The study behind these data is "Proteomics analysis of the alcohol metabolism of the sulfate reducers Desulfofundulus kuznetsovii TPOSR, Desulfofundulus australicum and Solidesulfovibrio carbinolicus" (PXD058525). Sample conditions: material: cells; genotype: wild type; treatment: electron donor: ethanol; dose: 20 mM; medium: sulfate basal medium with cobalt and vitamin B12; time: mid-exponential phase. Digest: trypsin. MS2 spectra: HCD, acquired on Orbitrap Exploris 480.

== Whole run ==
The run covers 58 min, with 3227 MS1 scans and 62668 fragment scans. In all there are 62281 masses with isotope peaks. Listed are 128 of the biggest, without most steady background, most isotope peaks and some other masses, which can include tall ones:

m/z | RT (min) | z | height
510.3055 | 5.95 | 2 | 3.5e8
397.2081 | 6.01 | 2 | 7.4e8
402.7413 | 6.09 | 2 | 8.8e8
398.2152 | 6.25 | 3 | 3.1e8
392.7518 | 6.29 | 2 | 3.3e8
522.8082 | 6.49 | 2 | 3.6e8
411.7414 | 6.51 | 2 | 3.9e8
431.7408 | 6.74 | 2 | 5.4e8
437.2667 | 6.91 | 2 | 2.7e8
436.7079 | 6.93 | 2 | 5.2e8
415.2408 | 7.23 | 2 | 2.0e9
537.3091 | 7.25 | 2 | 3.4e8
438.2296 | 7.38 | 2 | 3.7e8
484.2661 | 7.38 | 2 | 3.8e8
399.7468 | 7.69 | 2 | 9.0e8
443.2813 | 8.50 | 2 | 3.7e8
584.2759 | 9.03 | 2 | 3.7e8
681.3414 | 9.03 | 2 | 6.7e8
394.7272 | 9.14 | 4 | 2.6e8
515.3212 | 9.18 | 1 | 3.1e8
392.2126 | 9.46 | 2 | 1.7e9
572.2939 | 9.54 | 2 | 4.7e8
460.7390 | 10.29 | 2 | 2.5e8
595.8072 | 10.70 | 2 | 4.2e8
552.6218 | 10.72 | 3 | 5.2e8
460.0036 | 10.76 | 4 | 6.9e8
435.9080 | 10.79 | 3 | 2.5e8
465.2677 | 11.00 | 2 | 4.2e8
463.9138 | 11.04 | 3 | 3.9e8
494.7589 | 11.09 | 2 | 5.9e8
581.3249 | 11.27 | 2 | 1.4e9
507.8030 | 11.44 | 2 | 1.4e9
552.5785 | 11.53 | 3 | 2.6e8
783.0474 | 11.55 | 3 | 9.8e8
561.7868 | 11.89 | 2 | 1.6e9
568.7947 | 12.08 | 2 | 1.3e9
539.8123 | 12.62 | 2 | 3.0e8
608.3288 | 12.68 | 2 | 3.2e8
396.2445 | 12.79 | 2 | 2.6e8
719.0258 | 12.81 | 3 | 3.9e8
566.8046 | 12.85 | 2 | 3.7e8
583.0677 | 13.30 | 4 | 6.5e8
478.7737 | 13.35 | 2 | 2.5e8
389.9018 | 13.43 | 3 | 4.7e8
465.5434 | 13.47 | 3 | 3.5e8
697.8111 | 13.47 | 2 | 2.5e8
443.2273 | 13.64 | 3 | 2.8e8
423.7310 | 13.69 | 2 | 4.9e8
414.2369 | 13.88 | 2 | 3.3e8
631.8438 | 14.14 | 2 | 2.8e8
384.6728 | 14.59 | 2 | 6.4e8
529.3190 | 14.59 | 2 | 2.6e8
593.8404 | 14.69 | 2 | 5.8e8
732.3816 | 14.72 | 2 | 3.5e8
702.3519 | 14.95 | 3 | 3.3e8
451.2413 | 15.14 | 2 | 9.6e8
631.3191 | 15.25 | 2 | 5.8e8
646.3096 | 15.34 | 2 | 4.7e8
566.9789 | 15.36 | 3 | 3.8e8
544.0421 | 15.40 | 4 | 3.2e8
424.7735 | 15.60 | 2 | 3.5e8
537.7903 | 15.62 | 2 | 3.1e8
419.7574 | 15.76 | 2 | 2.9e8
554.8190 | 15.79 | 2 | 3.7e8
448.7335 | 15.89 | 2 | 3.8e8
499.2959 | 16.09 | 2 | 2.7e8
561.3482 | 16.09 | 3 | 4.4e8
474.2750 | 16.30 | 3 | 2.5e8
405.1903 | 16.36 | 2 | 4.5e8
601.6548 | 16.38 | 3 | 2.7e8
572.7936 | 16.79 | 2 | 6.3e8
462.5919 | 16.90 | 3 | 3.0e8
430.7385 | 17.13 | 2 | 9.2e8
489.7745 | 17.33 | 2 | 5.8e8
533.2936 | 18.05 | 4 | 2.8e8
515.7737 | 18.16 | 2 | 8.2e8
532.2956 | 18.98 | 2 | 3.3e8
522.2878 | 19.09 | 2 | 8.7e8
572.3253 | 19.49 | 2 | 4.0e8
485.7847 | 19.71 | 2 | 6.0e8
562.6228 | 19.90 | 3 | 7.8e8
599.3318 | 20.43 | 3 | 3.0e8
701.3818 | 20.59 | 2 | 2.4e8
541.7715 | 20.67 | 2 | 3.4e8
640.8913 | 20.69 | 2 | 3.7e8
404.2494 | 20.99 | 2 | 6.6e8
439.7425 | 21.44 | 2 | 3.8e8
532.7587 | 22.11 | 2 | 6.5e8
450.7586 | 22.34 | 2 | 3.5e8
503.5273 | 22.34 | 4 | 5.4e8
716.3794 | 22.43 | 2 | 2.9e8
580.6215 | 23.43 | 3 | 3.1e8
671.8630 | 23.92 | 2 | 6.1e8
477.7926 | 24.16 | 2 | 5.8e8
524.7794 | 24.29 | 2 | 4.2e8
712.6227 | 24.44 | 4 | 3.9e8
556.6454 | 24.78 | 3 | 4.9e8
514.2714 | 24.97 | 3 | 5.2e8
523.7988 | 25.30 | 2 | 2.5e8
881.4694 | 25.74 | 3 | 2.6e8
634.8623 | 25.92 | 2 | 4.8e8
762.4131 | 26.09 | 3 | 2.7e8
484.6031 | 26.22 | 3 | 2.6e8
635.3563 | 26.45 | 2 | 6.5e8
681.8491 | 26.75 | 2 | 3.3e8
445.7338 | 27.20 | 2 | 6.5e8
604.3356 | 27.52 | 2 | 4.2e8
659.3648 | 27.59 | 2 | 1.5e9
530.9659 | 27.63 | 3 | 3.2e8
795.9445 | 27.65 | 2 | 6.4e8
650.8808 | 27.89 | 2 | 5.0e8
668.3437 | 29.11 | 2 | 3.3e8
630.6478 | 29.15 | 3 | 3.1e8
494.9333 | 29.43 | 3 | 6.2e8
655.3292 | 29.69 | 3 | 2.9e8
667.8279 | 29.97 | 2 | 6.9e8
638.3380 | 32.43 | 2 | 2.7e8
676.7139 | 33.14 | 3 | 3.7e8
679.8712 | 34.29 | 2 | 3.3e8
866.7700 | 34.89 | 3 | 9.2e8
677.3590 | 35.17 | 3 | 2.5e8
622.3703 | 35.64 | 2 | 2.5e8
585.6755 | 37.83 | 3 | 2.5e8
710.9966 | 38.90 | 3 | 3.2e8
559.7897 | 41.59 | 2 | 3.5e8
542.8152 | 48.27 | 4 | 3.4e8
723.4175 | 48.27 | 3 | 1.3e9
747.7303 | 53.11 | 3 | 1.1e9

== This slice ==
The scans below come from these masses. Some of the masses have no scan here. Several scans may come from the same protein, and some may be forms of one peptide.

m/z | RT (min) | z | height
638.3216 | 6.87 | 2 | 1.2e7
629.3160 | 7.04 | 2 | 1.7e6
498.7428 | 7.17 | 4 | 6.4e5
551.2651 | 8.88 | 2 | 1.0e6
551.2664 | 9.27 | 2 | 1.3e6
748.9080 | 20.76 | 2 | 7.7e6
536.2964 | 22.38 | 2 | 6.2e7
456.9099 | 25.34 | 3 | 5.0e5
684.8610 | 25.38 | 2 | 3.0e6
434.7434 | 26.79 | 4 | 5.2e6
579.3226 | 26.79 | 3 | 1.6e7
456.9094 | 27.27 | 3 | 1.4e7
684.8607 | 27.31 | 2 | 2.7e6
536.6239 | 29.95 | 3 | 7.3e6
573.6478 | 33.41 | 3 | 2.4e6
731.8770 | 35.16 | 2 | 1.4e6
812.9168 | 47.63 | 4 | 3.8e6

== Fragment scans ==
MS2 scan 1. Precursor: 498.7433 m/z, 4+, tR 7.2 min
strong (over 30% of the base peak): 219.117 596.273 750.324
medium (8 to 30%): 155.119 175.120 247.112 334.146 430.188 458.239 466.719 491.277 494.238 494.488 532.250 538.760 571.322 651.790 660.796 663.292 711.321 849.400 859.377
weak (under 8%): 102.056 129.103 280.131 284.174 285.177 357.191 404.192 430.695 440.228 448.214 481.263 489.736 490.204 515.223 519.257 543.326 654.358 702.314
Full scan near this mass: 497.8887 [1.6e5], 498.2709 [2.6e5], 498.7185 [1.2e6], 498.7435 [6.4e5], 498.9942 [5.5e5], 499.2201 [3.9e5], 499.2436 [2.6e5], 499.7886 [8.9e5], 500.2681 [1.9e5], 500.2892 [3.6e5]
Proposed peptides:
1) RAETLTEDGQRSEASGER | 0.99
Peak assignments: 102.056 = imm. E; 175.120 = y1; 357.191 = b3; 440.228 = b4-H2O; 448.214 = y4; 458.239 = b4; 494.238 = prec-H2O^4+; 494.488 = prec-NH3^4+; 519.257 = y5; 538.760 = y10^2+; 543.326 = a5; 571.322 = b5; 596.273 = y11^2+; 651.790 = y12-H2O^2+; 654.358 = b6-H2O; 660.796 = y12^2+; 702.314 = y13-H2O^2+; 711.321 = y13^2+
Apparently also in the isolation window: M[Oxidation]VSMQNDR/2 at m/z 498.72, with 247.112 = b2; 334.146 = b3; 404.192 = y3; 532.250 = y4; 663.292 = y5; 750.324 = y6

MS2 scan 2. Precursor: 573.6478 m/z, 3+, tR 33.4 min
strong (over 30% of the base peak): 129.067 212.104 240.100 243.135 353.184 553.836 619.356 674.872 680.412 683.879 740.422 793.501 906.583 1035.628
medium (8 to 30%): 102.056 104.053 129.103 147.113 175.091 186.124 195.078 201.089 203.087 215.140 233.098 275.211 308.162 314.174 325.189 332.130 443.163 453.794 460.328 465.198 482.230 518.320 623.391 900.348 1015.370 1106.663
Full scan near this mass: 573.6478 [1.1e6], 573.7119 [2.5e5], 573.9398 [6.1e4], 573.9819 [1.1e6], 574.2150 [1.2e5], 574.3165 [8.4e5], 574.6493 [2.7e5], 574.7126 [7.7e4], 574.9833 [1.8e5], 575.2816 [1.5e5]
Proposed peptides:
1) [Gln->pyro-Glu]-QQLEMAELLGYGKKK | 0.99
Peak assignments: 102.056 = imm. E; 104.053 = imm. M; 129.103 = y1-H2O; 147.113 = y1; 175.091 = MA-CO internal; 186.124 = GK internal; 201.089 = AE internal; 203.087 = MA internal; 212.104 = a2; 215.140 = LE-CO internal; 240.100 = b2; 243.135 = LE internal; 275.211 = y2; 314.174 = AEL internal; 325.189 = a3; 332.130 = EMA internal; 353.184 = b3; 453.794 = y8^2+; 460.328 = y4; 465.198 = b4-NH3; 482.230 = b4; 518.320 = y9^2+; 553.836 = y10^2+; 619.356 = y11^2+; 623.391 = y5; 674.872 = y12-H2O^2+; 680.412 = y6; 683.879 = y12^2+; 740.422 = y13^2+; 793.501 = y7; 906.583 = y8; 1035.628 = y9; 1106.663 = y10

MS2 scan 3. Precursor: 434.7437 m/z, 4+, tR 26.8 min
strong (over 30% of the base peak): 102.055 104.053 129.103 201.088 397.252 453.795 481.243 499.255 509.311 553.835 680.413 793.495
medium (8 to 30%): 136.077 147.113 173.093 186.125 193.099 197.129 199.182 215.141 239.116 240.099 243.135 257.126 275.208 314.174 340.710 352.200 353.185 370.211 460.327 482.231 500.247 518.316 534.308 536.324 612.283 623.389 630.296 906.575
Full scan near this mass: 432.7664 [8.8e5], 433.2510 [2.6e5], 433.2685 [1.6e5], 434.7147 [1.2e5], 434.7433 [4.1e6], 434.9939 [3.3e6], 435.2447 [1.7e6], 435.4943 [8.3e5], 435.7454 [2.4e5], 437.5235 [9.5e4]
Compared with scan 2, this peptide measures about 17.02 Da heavier. Recurring here: scan 2's y4, y5, y6, y7, y8, y8^2+, y9^2+ and y10^2+. Shifted by that mass: that scan's b2 to 257.126, b3 to 370.211, b4 to 499.255.
Proposed peptides:
1) QQLEMAELLGYGKKK | 0.99
Peak assignments: 102.055 = imm. E; 104.053 = imm. M; 129.103 = y1-H2O; 136.077 = imm. Y; 147.113 = y1; 173.093 = AE-CO internal; 186.125 = GK internal; 201.088 = AE internal; 215.141 = LE-CO internal; 239.116 = b2-H2O; 240.099 = b2-NH3; 243.135 = LE internal; 257.126 = b2; 275.208 = y2; 314.174 = AEL internal; 340.710 = y6^2+; 352.200 = b3-H2O; 353.185 = b3-NH3; 370.211 = b3; 397.252 = y7^2+; 453.795 = y8^2+; 460.327 = y4; 481.243 = b4-H2O; 482.231 = b4-NH3; 499.255 = b4; 509.311 = y9-H2O^2+; 518.316 = y9^2+; 553.835 = y10^2+; 612.283 = b5-H2O; 623.389 = y5; 630.296 = b5; 680.413 = y6; 793.495 = y7; 906.575 = y8

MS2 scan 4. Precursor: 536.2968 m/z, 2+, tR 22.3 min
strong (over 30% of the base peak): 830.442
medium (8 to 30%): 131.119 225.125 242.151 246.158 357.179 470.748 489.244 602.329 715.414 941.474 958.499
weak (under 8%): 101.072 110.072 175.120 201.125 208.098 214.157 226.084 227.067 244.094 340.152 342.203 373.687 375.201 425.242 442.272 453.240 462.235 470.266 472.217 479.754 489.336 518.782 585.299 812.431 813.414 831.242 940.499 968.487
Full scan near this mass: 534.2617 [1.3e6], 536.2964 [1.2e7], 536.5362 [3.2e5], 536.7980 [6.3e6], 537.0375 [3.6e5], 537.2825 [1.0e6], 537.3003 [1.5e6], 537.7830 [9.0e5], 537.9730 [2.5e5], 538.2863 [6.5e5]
Proposed peptides:
1) LQDLLNEAR | 0.99
Peak assignments: 101.072 = imm. Q; 175.120 = y1; 214.157 = a2; 225.125 = b2-NH3; 242.151 = b2; 244.094 = QD internal; 246.158 = y2; 340.152 = b3-NH3; 342.203 = DLL internal; 357.179 = b3; 375.201 = y3; 442.272 = a4; 453.240 = b4-NH3; 470.266 = b4; 470.748 = y8-H2O^2+; 472.217 = y4-NH3; 479.754 = y8^2+; 489.244 = y4; 585.299 = y5-NH3; 602.329 = y5; 715.414 = y6; 812.431 = y7-H2O; 813.414 = y7-NH3; 830.442 = y7; 941.474 = y8-NH3; 958.499 = y8

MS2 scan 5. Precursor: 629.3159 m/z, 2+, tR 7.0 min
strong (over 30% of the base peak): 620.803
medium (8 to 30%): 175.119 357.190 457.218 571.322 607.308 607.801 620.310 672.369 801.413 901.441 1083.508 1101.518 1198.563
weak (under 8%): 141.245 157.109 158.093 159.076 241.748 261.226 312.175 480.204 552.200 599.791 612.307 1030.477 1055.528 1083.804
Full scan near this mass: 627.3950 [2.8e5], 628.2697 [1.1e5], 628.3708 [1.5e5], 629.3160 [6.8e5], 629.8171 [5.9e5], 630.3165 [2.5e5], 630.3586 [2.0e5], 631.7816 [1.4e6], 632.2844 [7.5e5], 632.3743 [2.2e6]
Relative to scan 1, this peptide measures about 734.33 Da lighter. Shared peaks include scan 1's b3, b5 and y1.
Proposed peptides:
1) RAETLTED[Dehydrated]GQR | 0.85
2) other | 0.15
Peak assignments: 157.109 = y1-H2O; 158.093 = y1-NH3; 175.119 = y1; 357.190 = b3; 457.218 = y4; 571.322 = b5; 620.310 = prec-H2O^2+; 620.803 = prec-NH3^2+; 672.369 = b6; 801.413 = b7; 901.441 = y8; 1030.477 = y9; 1083.508 = b10; 1101.518 = y10

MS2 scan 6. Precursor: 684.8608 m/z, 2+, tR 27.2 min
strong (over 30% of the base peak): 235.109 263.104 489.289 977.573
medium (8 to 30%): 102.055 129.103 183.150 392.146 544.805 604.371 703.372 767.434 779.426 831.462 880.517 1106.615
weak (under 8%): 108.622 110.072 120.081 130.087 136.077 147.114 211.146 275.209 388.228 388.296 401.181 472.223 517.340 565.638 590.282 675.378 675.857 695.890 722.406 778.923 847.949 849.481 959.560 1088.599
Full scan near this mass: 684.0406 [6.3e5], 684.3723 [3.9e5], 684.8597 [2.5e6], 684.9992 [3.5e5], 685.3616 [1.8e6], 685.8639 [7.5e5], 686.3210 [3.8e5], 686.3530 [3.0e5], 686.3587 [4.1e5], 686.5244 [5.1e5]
Proposed peptides:
1) DFEPLYSELKK | 0.99
Peak assignments: 102.055 = imm. E; 120.081 = imm. F; 129.103 = y1-H2O; 130.087 = y1-NH3; 136.077 = imm. Y; 147.114 = y1; 183.150 = PL-CO internal; 211.146 = PL internal; 235.109 = a2; 263.104 = b2; 275.209 = y2; 388.296 = y3; 392.146 = b3; 489.289 = y8^2+; 517.340 = y4; 544.805 = y9-H2O^2+; 590.282 = PLYSE internal; 604.371 = y5; 675.857 = prec-H2O^2+; 703.372 = PLYSEL internal; 767.434 = y6; 880.517 = y7; 959.560 = y8-H2O; 977.573 = y8; 1088.599 = y9-H2O; 1106.615 = y9

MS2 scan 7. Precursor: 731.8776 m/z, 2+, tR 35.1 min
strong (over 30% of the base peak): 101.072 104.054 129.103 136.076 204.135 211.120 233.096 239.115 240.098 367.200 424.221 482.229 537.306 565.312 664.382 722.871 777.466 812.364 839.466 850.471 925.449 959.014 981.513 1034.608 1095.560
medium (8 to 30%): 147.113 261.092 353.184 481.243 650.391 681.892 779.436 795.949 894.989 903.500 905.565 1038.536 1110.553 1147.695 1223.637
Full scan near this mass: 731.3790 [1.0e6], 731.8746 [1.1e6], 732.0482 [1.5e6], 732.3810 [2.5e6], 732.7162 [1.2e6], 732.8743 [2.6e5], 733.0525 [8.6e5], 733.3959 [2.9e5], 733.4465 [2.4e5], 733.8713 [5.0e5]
Compared with scan 2, the neutral mass is about 256.18 Da lighter. Shared peaks include scan 2's b2, b3, b4 and y1. Moved by the same mass: scan 2's y5 to 367.200 (y3 here), y6 to 424.221 (y4 here), y7 to 537.306 (y5 here), y8 to 650.391 (y6 here), y9 to 779.436 (y7 here).
Proposed peptides:
1) [Gln->pyro-Glu]-QQLEMAELLGYGK | 0.90
Peak assignments: 101.072 = imm. Q; 104.054 = imm. M; 129.103 = y1-H2O; 136.076 = imm. Y; 147.113 = y1; 204.135 = y2; 233.096 = EM-CO internal; 240.098 = b2; 261.092 = EM internal; 353.184 = b3; 367.200 = y3; 424.221 = y4; 482.229 = b4; 537.306 = y5; 650.391 = y6; 722.871 = prec-H2O^2+; 779.436 = y7; 850.471 = y8; 981.513 = y9; 1110.553 = y10; 1223.637 = y11

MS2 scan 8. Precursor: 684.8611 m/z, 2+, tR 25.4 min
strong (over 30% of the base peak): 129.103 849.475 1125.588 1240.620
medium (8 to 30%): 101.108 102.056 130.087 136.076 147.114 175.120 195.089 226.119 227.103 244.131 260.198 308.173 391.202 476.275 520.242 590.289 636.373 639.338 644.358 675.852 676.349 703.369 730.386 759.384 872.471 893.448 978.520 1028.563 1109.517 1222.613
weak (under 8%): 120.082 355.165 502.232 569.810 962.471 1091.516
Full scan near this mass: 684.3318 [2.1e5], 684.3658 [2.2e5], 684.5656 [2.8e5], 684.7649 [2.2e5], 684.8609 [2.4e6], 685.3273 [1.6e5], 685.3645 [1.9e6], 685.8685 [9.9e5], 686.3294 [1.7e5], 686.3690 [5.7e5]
Proposed peptides:
1) KDFEPLYSELK | 0.99
Peak assignments: 101.108 = a1; 102.056 = imm. E; 120.082 = imm. F; 129.103 = y1-H2O; 130.087 = y1-NH3; 136.076 = imm. Y; 147.114 = y1; 226.119 = b2-H2O; 227.103 = b2-NH3; 244.131 = b2; 260.198 = y2; 391.202 = b3; 476.275 = y4; 502.232 = b4-H2O; 520.242 = b4; 590.289 = PLYSE internal; 639.338 = y5; 675.852 = prec-H2O^2+; 676.349 = prec-NH3^2+; 703.369 = PLYSEL internal; 730.386 = b6; 849.475 = y7; 893.448 = b7; 962.471 = b8-H2O; 978.520 = y8; 1091.516 = b9-H2O; 1109.517 = b9; 1125.588 = y9; 1222.613 = b10; 1240.620 = y10
Apparently also in the isolation window: VNQGVIDPMAVAR/2 at m/z 685.37, with 175.120 = y1; 644.358 = y6; 759.384 = y7; 872.471 = y8; 1028.563 = y10

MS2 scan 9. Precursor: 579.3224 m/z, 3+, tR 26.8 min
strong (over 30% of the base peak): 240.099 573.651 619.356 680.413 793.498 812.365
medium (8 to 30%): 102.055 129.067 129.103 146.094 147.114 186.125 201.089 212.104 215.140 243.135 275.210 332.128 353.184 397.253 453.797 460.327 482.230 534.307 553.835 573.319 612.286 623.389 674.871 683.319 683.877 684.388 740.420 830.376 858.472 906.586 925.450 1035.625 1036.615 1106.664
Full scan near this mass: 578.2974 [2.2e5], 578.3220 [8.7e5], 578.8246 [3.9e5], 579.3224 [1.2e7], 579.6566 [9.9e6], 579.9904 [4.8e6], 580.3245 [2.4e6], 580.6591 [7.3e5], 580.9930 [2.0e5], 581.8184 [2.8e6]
Same neutral mass as scan 3, in a different charge state and at about the same time. Shared peaks include scan 3's y4, y5, y6, y7, y7^2+, y8, y8^2+ and y10^2+.
Proposed peptides:
1) QQLEMAELLGYGKKK | 0.99
Peak assignments: 102.055 = imm. E; 129.103 = y1-H2O; 147.114 = y1; 186.125 = GK internal; 201.089 = AE internal; 215.140 = LE-CO internal; 240.099 = b2-NH3; 243.135 = LE internal; 275.210 = y2; 332.128 = EMA internal; 353.184 = b3-NH3; 397.253 = y7^2+; 453.797 = y8^2+; 460.327 = y4; 482.230 = b4-NH3; 553.835 = y10^2+; 573.319 = prec-H2O^3+; 573.651 = prec-NH3^3+; 612.286 = b5-H2O; 619.356 = y11^2+; 623.389 = y5; 674.871 = y12-H2O^2+; 680.413 = y6; 683.319 = b6-H2O; 683.877 = y12^2+; 740.420 = y13^2+; 793.498 = y7; 812.365 = b7-H2O; 830.376 = b7; 906.586 = y8; 925.450 = b8-H2O; 1035.625 = y9; 1106.664 = y10

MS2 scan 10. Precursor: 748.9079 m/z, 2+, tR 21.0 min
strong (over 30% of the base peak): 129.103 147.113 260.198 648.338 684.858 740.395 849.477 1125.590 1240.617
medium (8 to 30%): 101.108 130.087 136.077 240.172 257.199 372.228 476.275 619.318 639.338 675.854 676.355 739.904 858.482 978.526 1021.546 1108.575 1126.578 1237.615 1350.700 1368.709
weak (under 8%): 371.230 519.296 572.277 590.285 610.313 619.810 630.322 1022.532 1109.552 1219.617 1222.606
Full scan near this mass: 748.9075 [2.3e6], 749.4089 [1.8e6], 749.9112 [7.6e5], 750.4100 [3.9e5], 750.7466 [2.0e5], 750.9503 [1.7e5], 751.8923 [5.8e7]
Compared with scan 8, the neutral mass is about 128.09 Da heavier. Shared peaks include that scan's y1, y2, y4, y5, y7, y8, y9 and y10. Shifted by that mass: scan 8's b2 to 372.228 (b3 here), b3 to 519.296 (b4 here), b4 to 648.338 (b5 here), b6 to 858.482 (b7 here), b7 to 1021.546 (b8 here).
Proposed peptides:
1) KKDFEPLYSELK | 0.99
Peak assignments: 101.108 = a1; 129.103 = y1-H2O; 130.087 = y1-NH3; 136.077 = imm. Y; 147.113 = y1; 240.172 = b2-NH3; 257.199 = b2; 260.198 = y2; 371.230 = y3-H2O; 372.228 = b3; 476.275 = y4; 519.296 = b4; 590.285 = PLYSE internal; 610.313 = b10-H2O^2+; 619.318 = b10^2+; 630.322 = b5-H2O; 639.338 = y5; 648.338 = b5; 675.854 = b11^2+; 676.355 = y11-NH3^2+; 684.858 = y11^2+; 739.904 = prec-H2O^2+; 740.395 = prec-NH3^2+; 849.477 = y7; 858.482 = b7; 978.526 = y8; 1021.546 = b8; 1108.575 = b9; 1125.590 = y9; 1219.617 = b10-H2O; 1222.606 = y10-H2O; 1237.615 = b10; 1240.617 = y10; 1350.700 = b11; 1368.709 = y11

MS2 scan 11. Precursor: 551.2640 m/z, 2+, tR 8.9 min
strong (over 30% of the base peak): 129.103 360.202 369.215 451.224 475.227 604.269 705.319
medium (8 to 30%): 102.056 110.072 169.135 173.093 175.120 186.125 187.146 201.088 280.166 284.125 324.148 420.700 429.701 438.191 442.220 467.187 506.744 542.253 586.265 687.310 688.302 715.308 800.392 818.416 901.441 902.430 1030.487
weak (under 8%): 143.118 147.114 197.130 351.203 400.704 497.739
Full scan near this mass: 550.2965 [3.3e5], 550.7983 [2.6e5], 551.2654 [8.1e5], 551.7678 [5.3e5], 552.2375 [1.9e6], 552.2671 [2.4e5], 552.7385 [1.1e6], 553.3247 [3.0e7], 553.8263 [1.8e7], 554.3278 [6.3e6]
Compared with scan 5, the neutral mass is about 156.10 Da lighter. Recurring here: that scan's y1, y8 and y9. Moved by the same mass: scan 5's b3 to 201.088 (b2 here).
Proposed peptides:
1) AET[Dehydrated]LTEDGQR | 0.55
2) AETLT[Dehydrated]EDGQR | 0.25
3) other | 0.20
Too few site-determining ions to place the modification firmly.
Peak assignments (first sequence): 102.056 = imm. E; 169.135 = T[Dehydrated]L-CO internal; 173.093 = a2; 175.120 = y1; 197.130 = T[Dehydrated]L internal; 201.088 = b2; 284.125 = b3; 360.202 = y3; 400.704 = y7-H2O^2+; 442.220 = y8-H2O^2+; 451.224 = y8^2+; 475.227 = y4; 506.744 = y9-H2O^2+; 586.265 = y5-H2O; 604.269 = y5; 687.310 = y6-H2O; 705.319 = y6; 800.392 = y7-H2O; 901.441 = y8; 1030.487 = y9

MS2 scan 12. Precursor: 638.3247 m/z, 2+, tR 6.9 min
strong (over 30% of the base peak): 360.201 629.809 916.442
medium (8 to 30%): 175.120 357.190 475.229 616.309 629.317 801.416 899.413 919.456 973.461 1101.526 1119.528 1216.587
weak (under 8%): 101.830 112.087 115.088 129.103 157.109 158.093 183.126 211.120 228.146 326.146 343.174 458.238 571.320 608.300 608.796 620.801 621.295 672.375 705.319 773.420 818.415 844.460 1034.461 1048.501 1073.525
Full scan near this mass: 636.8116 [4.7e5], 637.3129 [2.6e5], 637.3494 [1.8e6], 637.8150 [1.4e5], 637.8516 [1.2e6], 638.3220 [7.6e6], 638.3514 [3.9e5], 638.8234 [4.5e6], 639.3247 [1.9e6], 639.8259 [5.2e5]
Compared with scan 5, this peptide measures about 18.02 Da heavier. Recurring here: that scan's b3, b5, b6, b7 and y1. Shifted by that mass: scan 5's b10 to 1101.526, y4 to 475.229, y8 to 919.456, y9 to 1048.501, y10 to 1119.528.
Proposed peptides:
1) RAETLTEDGQR | 0.99
Peak assignments: 112.087 = imm. R-NH3; 157.109 = y1-H2O; 158.093 = y1-NH3; 175.120 = y1; 211.120 = b2-NH3; 228.146 = b2; 343.174 = y3-NH3; 357.190 = b3; 360.201 = y3; 458.238 = b4; 475.229 = y4; 571.320 = b5; 629.317 = prec-H2O^2+; 629.809 = prec-NH3^2+; 672.375 = b6; 705.319 = y6; 773.420 = a7; 801.416 = b7; 818.415 = y7; 899.413 = b8-NH3; 916.442 = b8; 919.456 = y8; 973.461 = b9; 1048.501 = y9; 1073.525 = a10; 1101.526 = b10; 1119.528 = y10

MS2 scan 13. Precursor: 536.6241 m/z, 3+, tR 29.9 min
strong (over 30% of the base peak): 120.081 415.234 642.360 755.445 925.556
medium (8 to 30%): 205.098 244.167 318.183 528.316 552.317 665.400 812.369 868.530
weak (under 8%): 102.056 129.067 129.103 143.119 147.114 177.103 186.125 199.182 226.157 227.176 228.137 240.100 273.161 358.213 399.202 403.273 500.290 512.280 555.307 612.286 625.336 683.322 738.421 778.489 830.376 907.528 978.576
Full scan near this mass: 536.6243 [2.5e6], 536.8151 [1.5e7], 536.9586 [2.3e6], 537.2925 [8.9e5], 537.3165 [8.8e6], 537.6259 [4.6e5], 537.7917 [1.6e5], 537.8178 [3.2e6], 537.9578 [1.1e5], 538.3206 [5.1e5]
Compared with scan 9, the neutral mass is about 128.09 Da lighter. Shared peaks include that scan's b7 and y1. Moved by the same mass: that scan's y6 to 552.317 (y5 here), y7 to 665.400 (y6 here), y8 to 778.489 (y7 here), y9 to 907.528 (y8 here), y10 to 978.576 (y9 here).
Proposed peptides:
1) QQLEMAELLGYGKK | 0.99
Peak assignments: 102.056 = imm. E; 129.103 = y1-H2O; 147.114 = y1; 240.100 = b2-NH3; 552.317 = y5; 555.307 = y10^2+; 612.286 = b5-H2O; 665.400 = y6; 683.322 = b6-H2O; 778.489 = y7; 812.369 = b7-H2O; 830.376 = b7; 907.528 = y8; 978.576 = y9
Apparently also in the isolation window: FGILNIGNPK/2 at m/z 536.81, with 205.098 = b2; 244.167 = y2; 318.183 = b3; 358.213 = y3; 415.234 = y4; 528.316 = y5; 642.360 = y6; 755.445 = y7; 868.530 = y8; 925.556 = y9

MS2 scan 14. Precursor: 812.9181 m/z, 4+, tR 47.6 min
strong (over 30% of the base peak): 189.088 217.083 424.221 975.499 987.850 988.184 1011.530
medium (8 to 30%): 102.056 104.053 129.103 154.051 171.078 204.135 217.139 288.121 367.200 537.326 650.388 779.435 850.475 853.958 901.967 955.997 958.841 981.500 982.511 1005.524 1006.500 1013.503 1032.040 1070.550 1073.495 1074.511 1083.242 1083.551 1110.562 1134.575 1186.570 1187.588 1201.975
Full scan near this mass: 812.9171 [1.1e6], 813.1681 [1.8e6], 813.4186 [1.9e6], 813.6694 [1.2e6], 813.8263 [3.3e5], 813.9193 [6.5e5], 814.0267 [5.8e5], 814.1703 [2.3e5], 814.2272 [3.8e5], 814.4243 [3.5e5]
Relative to scan 7, this peptide measures about 1785.90 Da heavier. Shared peaks include scan 7's y2, y3, y4, y6, y7, y8, y9 and y10.
Proposed peptides:
1) SEASGERLQDLLNEARQQLEMAELLGYGK | 0.99
Peak assignments: 102.056 = imm. E; 104.053 = imm. M; 129.103 = y1-H2O; 189.088 = a2; 204.135 = y2; 217.083 = b2; 288.121 = b3; 367.200 = y3; 424.221 = y4; 650.388 = y6; 779.435 = y7; 850.475 = y8; 853.958 = y15^2+; 958.841 = y25^3+; 975.499 = y17^2+; 981.500 = y9; 987.850 = y26^3+; 988.184 = y26^3+ iso1; 1011.530 = y27^3+; 1013.503 = b18^2+; 1032.040 = y18^2+; 1073.495 = b10; 1083.551 = prec^3+; 1110.562 = y10; 1134.575 = b20^2+; 1186.570 = b11

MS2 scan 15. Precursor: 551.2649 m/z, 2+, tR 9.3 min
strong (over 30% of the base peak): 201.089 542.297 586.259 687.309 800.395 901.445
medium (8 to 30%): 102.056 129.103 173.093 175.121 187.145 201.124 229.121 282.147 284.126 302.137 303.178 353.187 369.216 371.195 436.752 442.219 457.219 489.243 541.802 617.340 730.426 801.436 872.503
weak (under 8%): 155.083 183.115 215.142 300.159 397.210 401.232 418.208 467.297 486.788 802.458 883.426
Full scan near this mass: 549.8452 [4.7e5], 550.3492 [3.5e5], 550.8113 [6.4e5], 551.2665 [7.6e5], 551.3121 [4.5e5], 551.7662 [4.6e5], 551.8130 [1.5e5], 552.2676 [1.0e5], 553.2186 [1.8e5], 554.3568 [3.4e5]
Relative to scan 5, this peptide measures about 156.10 Da lighter. Shared peaks include scan 5's y1, y4 and y8. Moved by the same mass: that scan's b3 to 201.089 (b2 here).
Proposed peptides:
1) AETLTED[Dehydrated]GQR | 0.85
2) other | 0.15
Peak assignments: 102.056 = imm. E; 173.093 = a2; 175.121 = y1; 187.145 = TL-CO internal; 201.089 = b2; 215.142 = TL internal; 284.126 = b3-H2O; 302.137 = b3; 303.178 = y2; 397.210 = b4-H2O; 442.219 = y8-H2O^2+; 457.219 = y4; 586.259 = y5; 687.309 = y6; 800.395 = y7; 883.426 = y8-H2O; 901.445 = y8

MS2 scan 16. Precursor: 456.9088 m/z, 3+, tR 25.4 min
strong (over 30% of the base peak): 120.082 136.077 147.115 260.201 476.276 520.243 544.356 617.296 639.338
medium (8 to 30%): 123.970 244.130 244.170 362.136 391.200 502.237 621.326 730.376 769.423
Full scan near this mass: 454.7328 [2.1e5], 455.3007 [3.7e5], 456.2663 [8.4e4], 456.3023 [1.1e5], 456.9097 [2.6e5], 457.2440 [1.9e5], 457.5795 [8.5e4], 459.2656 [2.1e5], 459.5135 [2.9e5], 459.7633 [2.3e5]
The same neutral mass as scan 8, at another charge and at about the same time. Shared peaks include scan 8's b2, b3, b4, b6, y1, y2, y4 and y5.
Proposed peptides:
1) KDFEPLYSELK | 0.99
Peak assignments: 120.082 = imm. F; 136.077 = imm. Y; 147.115 = y1; 244.130 = b2; 260.201 = y2; 391.200 = b3; 476.276 = y4; 502.237 = b4-H2O; 520.243 = b4; 617.296 = b5; 621.326 = y5-H2O; 639.338 = y5; 730.376 = b6

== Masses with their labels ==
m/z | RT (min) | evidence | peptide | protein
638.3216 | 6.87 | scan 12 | RAETLTEDGQR | YfdX protein (A0A4P6HNT1)
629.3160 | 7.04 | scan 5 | RAETLTED[Dehydrated]GQR | YfdX protein (A0A4P6HNT1)
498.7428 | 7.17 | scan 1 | RAETLTEDGQRSEASGER | YfdX protein (A0A4P6HNT1)
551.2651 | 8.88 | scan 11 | AET[Dehydrated]LTEDGQR (uncertain) | YfdX protein (A0A4P6HNT1), if the peptide is right
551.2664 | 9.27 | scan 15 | AETLTED[Dehydrated]GQR | YfdX protein (A0A4P6HNT1)
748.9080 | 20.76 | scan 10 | KKDFEPLYSELK | YfdX protein (A0A4P6HNT1)
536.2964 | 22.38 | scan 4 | LQDLLNEAR | YfdX protein (A0A4P6HNT1)
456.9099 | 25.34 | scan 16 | KDFEPLYSELK | YfdX protein (A0A4P6HNT1)
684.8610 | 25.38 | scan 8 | KDFEPLYSELK | YfdX protein (A0A4P6HNT1)
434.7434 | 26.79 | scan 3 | QQLEMAELLGYGKKK | YfdX protein (A0A4P6HNT1)
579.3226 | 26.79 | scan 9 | QQLEMAELLGYGKKK | YfdX protein (A0A4P6HNT1)
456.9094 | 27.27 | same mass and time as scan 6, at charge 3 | DFEPLYSELKK | YfdX protein (A0A4P6HNT1)
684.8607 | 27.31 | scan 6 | DFEPLYSELKK | YfdX protein (A0A4P6HNT1)
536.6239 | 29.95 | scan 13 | QQLEMAELLGYGKK | YfdX protein (A0A4P6HNT1)
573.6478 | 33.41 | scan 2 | [Gln->pyro-Glu]-QQLEMAELLGYGKKK | YfdX protein (A0A4P6HNT1)
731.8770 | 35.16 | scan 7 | [Gln->pyro-Glu]-QQLEMAELLGYGK | YfdX protein (A0A4P6HNT1)
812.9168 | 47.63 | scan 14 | SEASGERLQDLLNEARQQLEMAELLGYGK | YfdX protein (A0A4P6HNT1)

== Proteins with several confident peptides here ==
- Scans 1, 2, 3, 4, 5, 6, 7, 8, 9, 10, 12, 13, 14, 15 and 16: 11 peptides of YfdX protein (C3Y92_06060, A0A4P6HNT1, Solidesulfovibrio carbinolicus). These scans cover residues 217-269 of its 295 residues. Scan 11 may belong here too.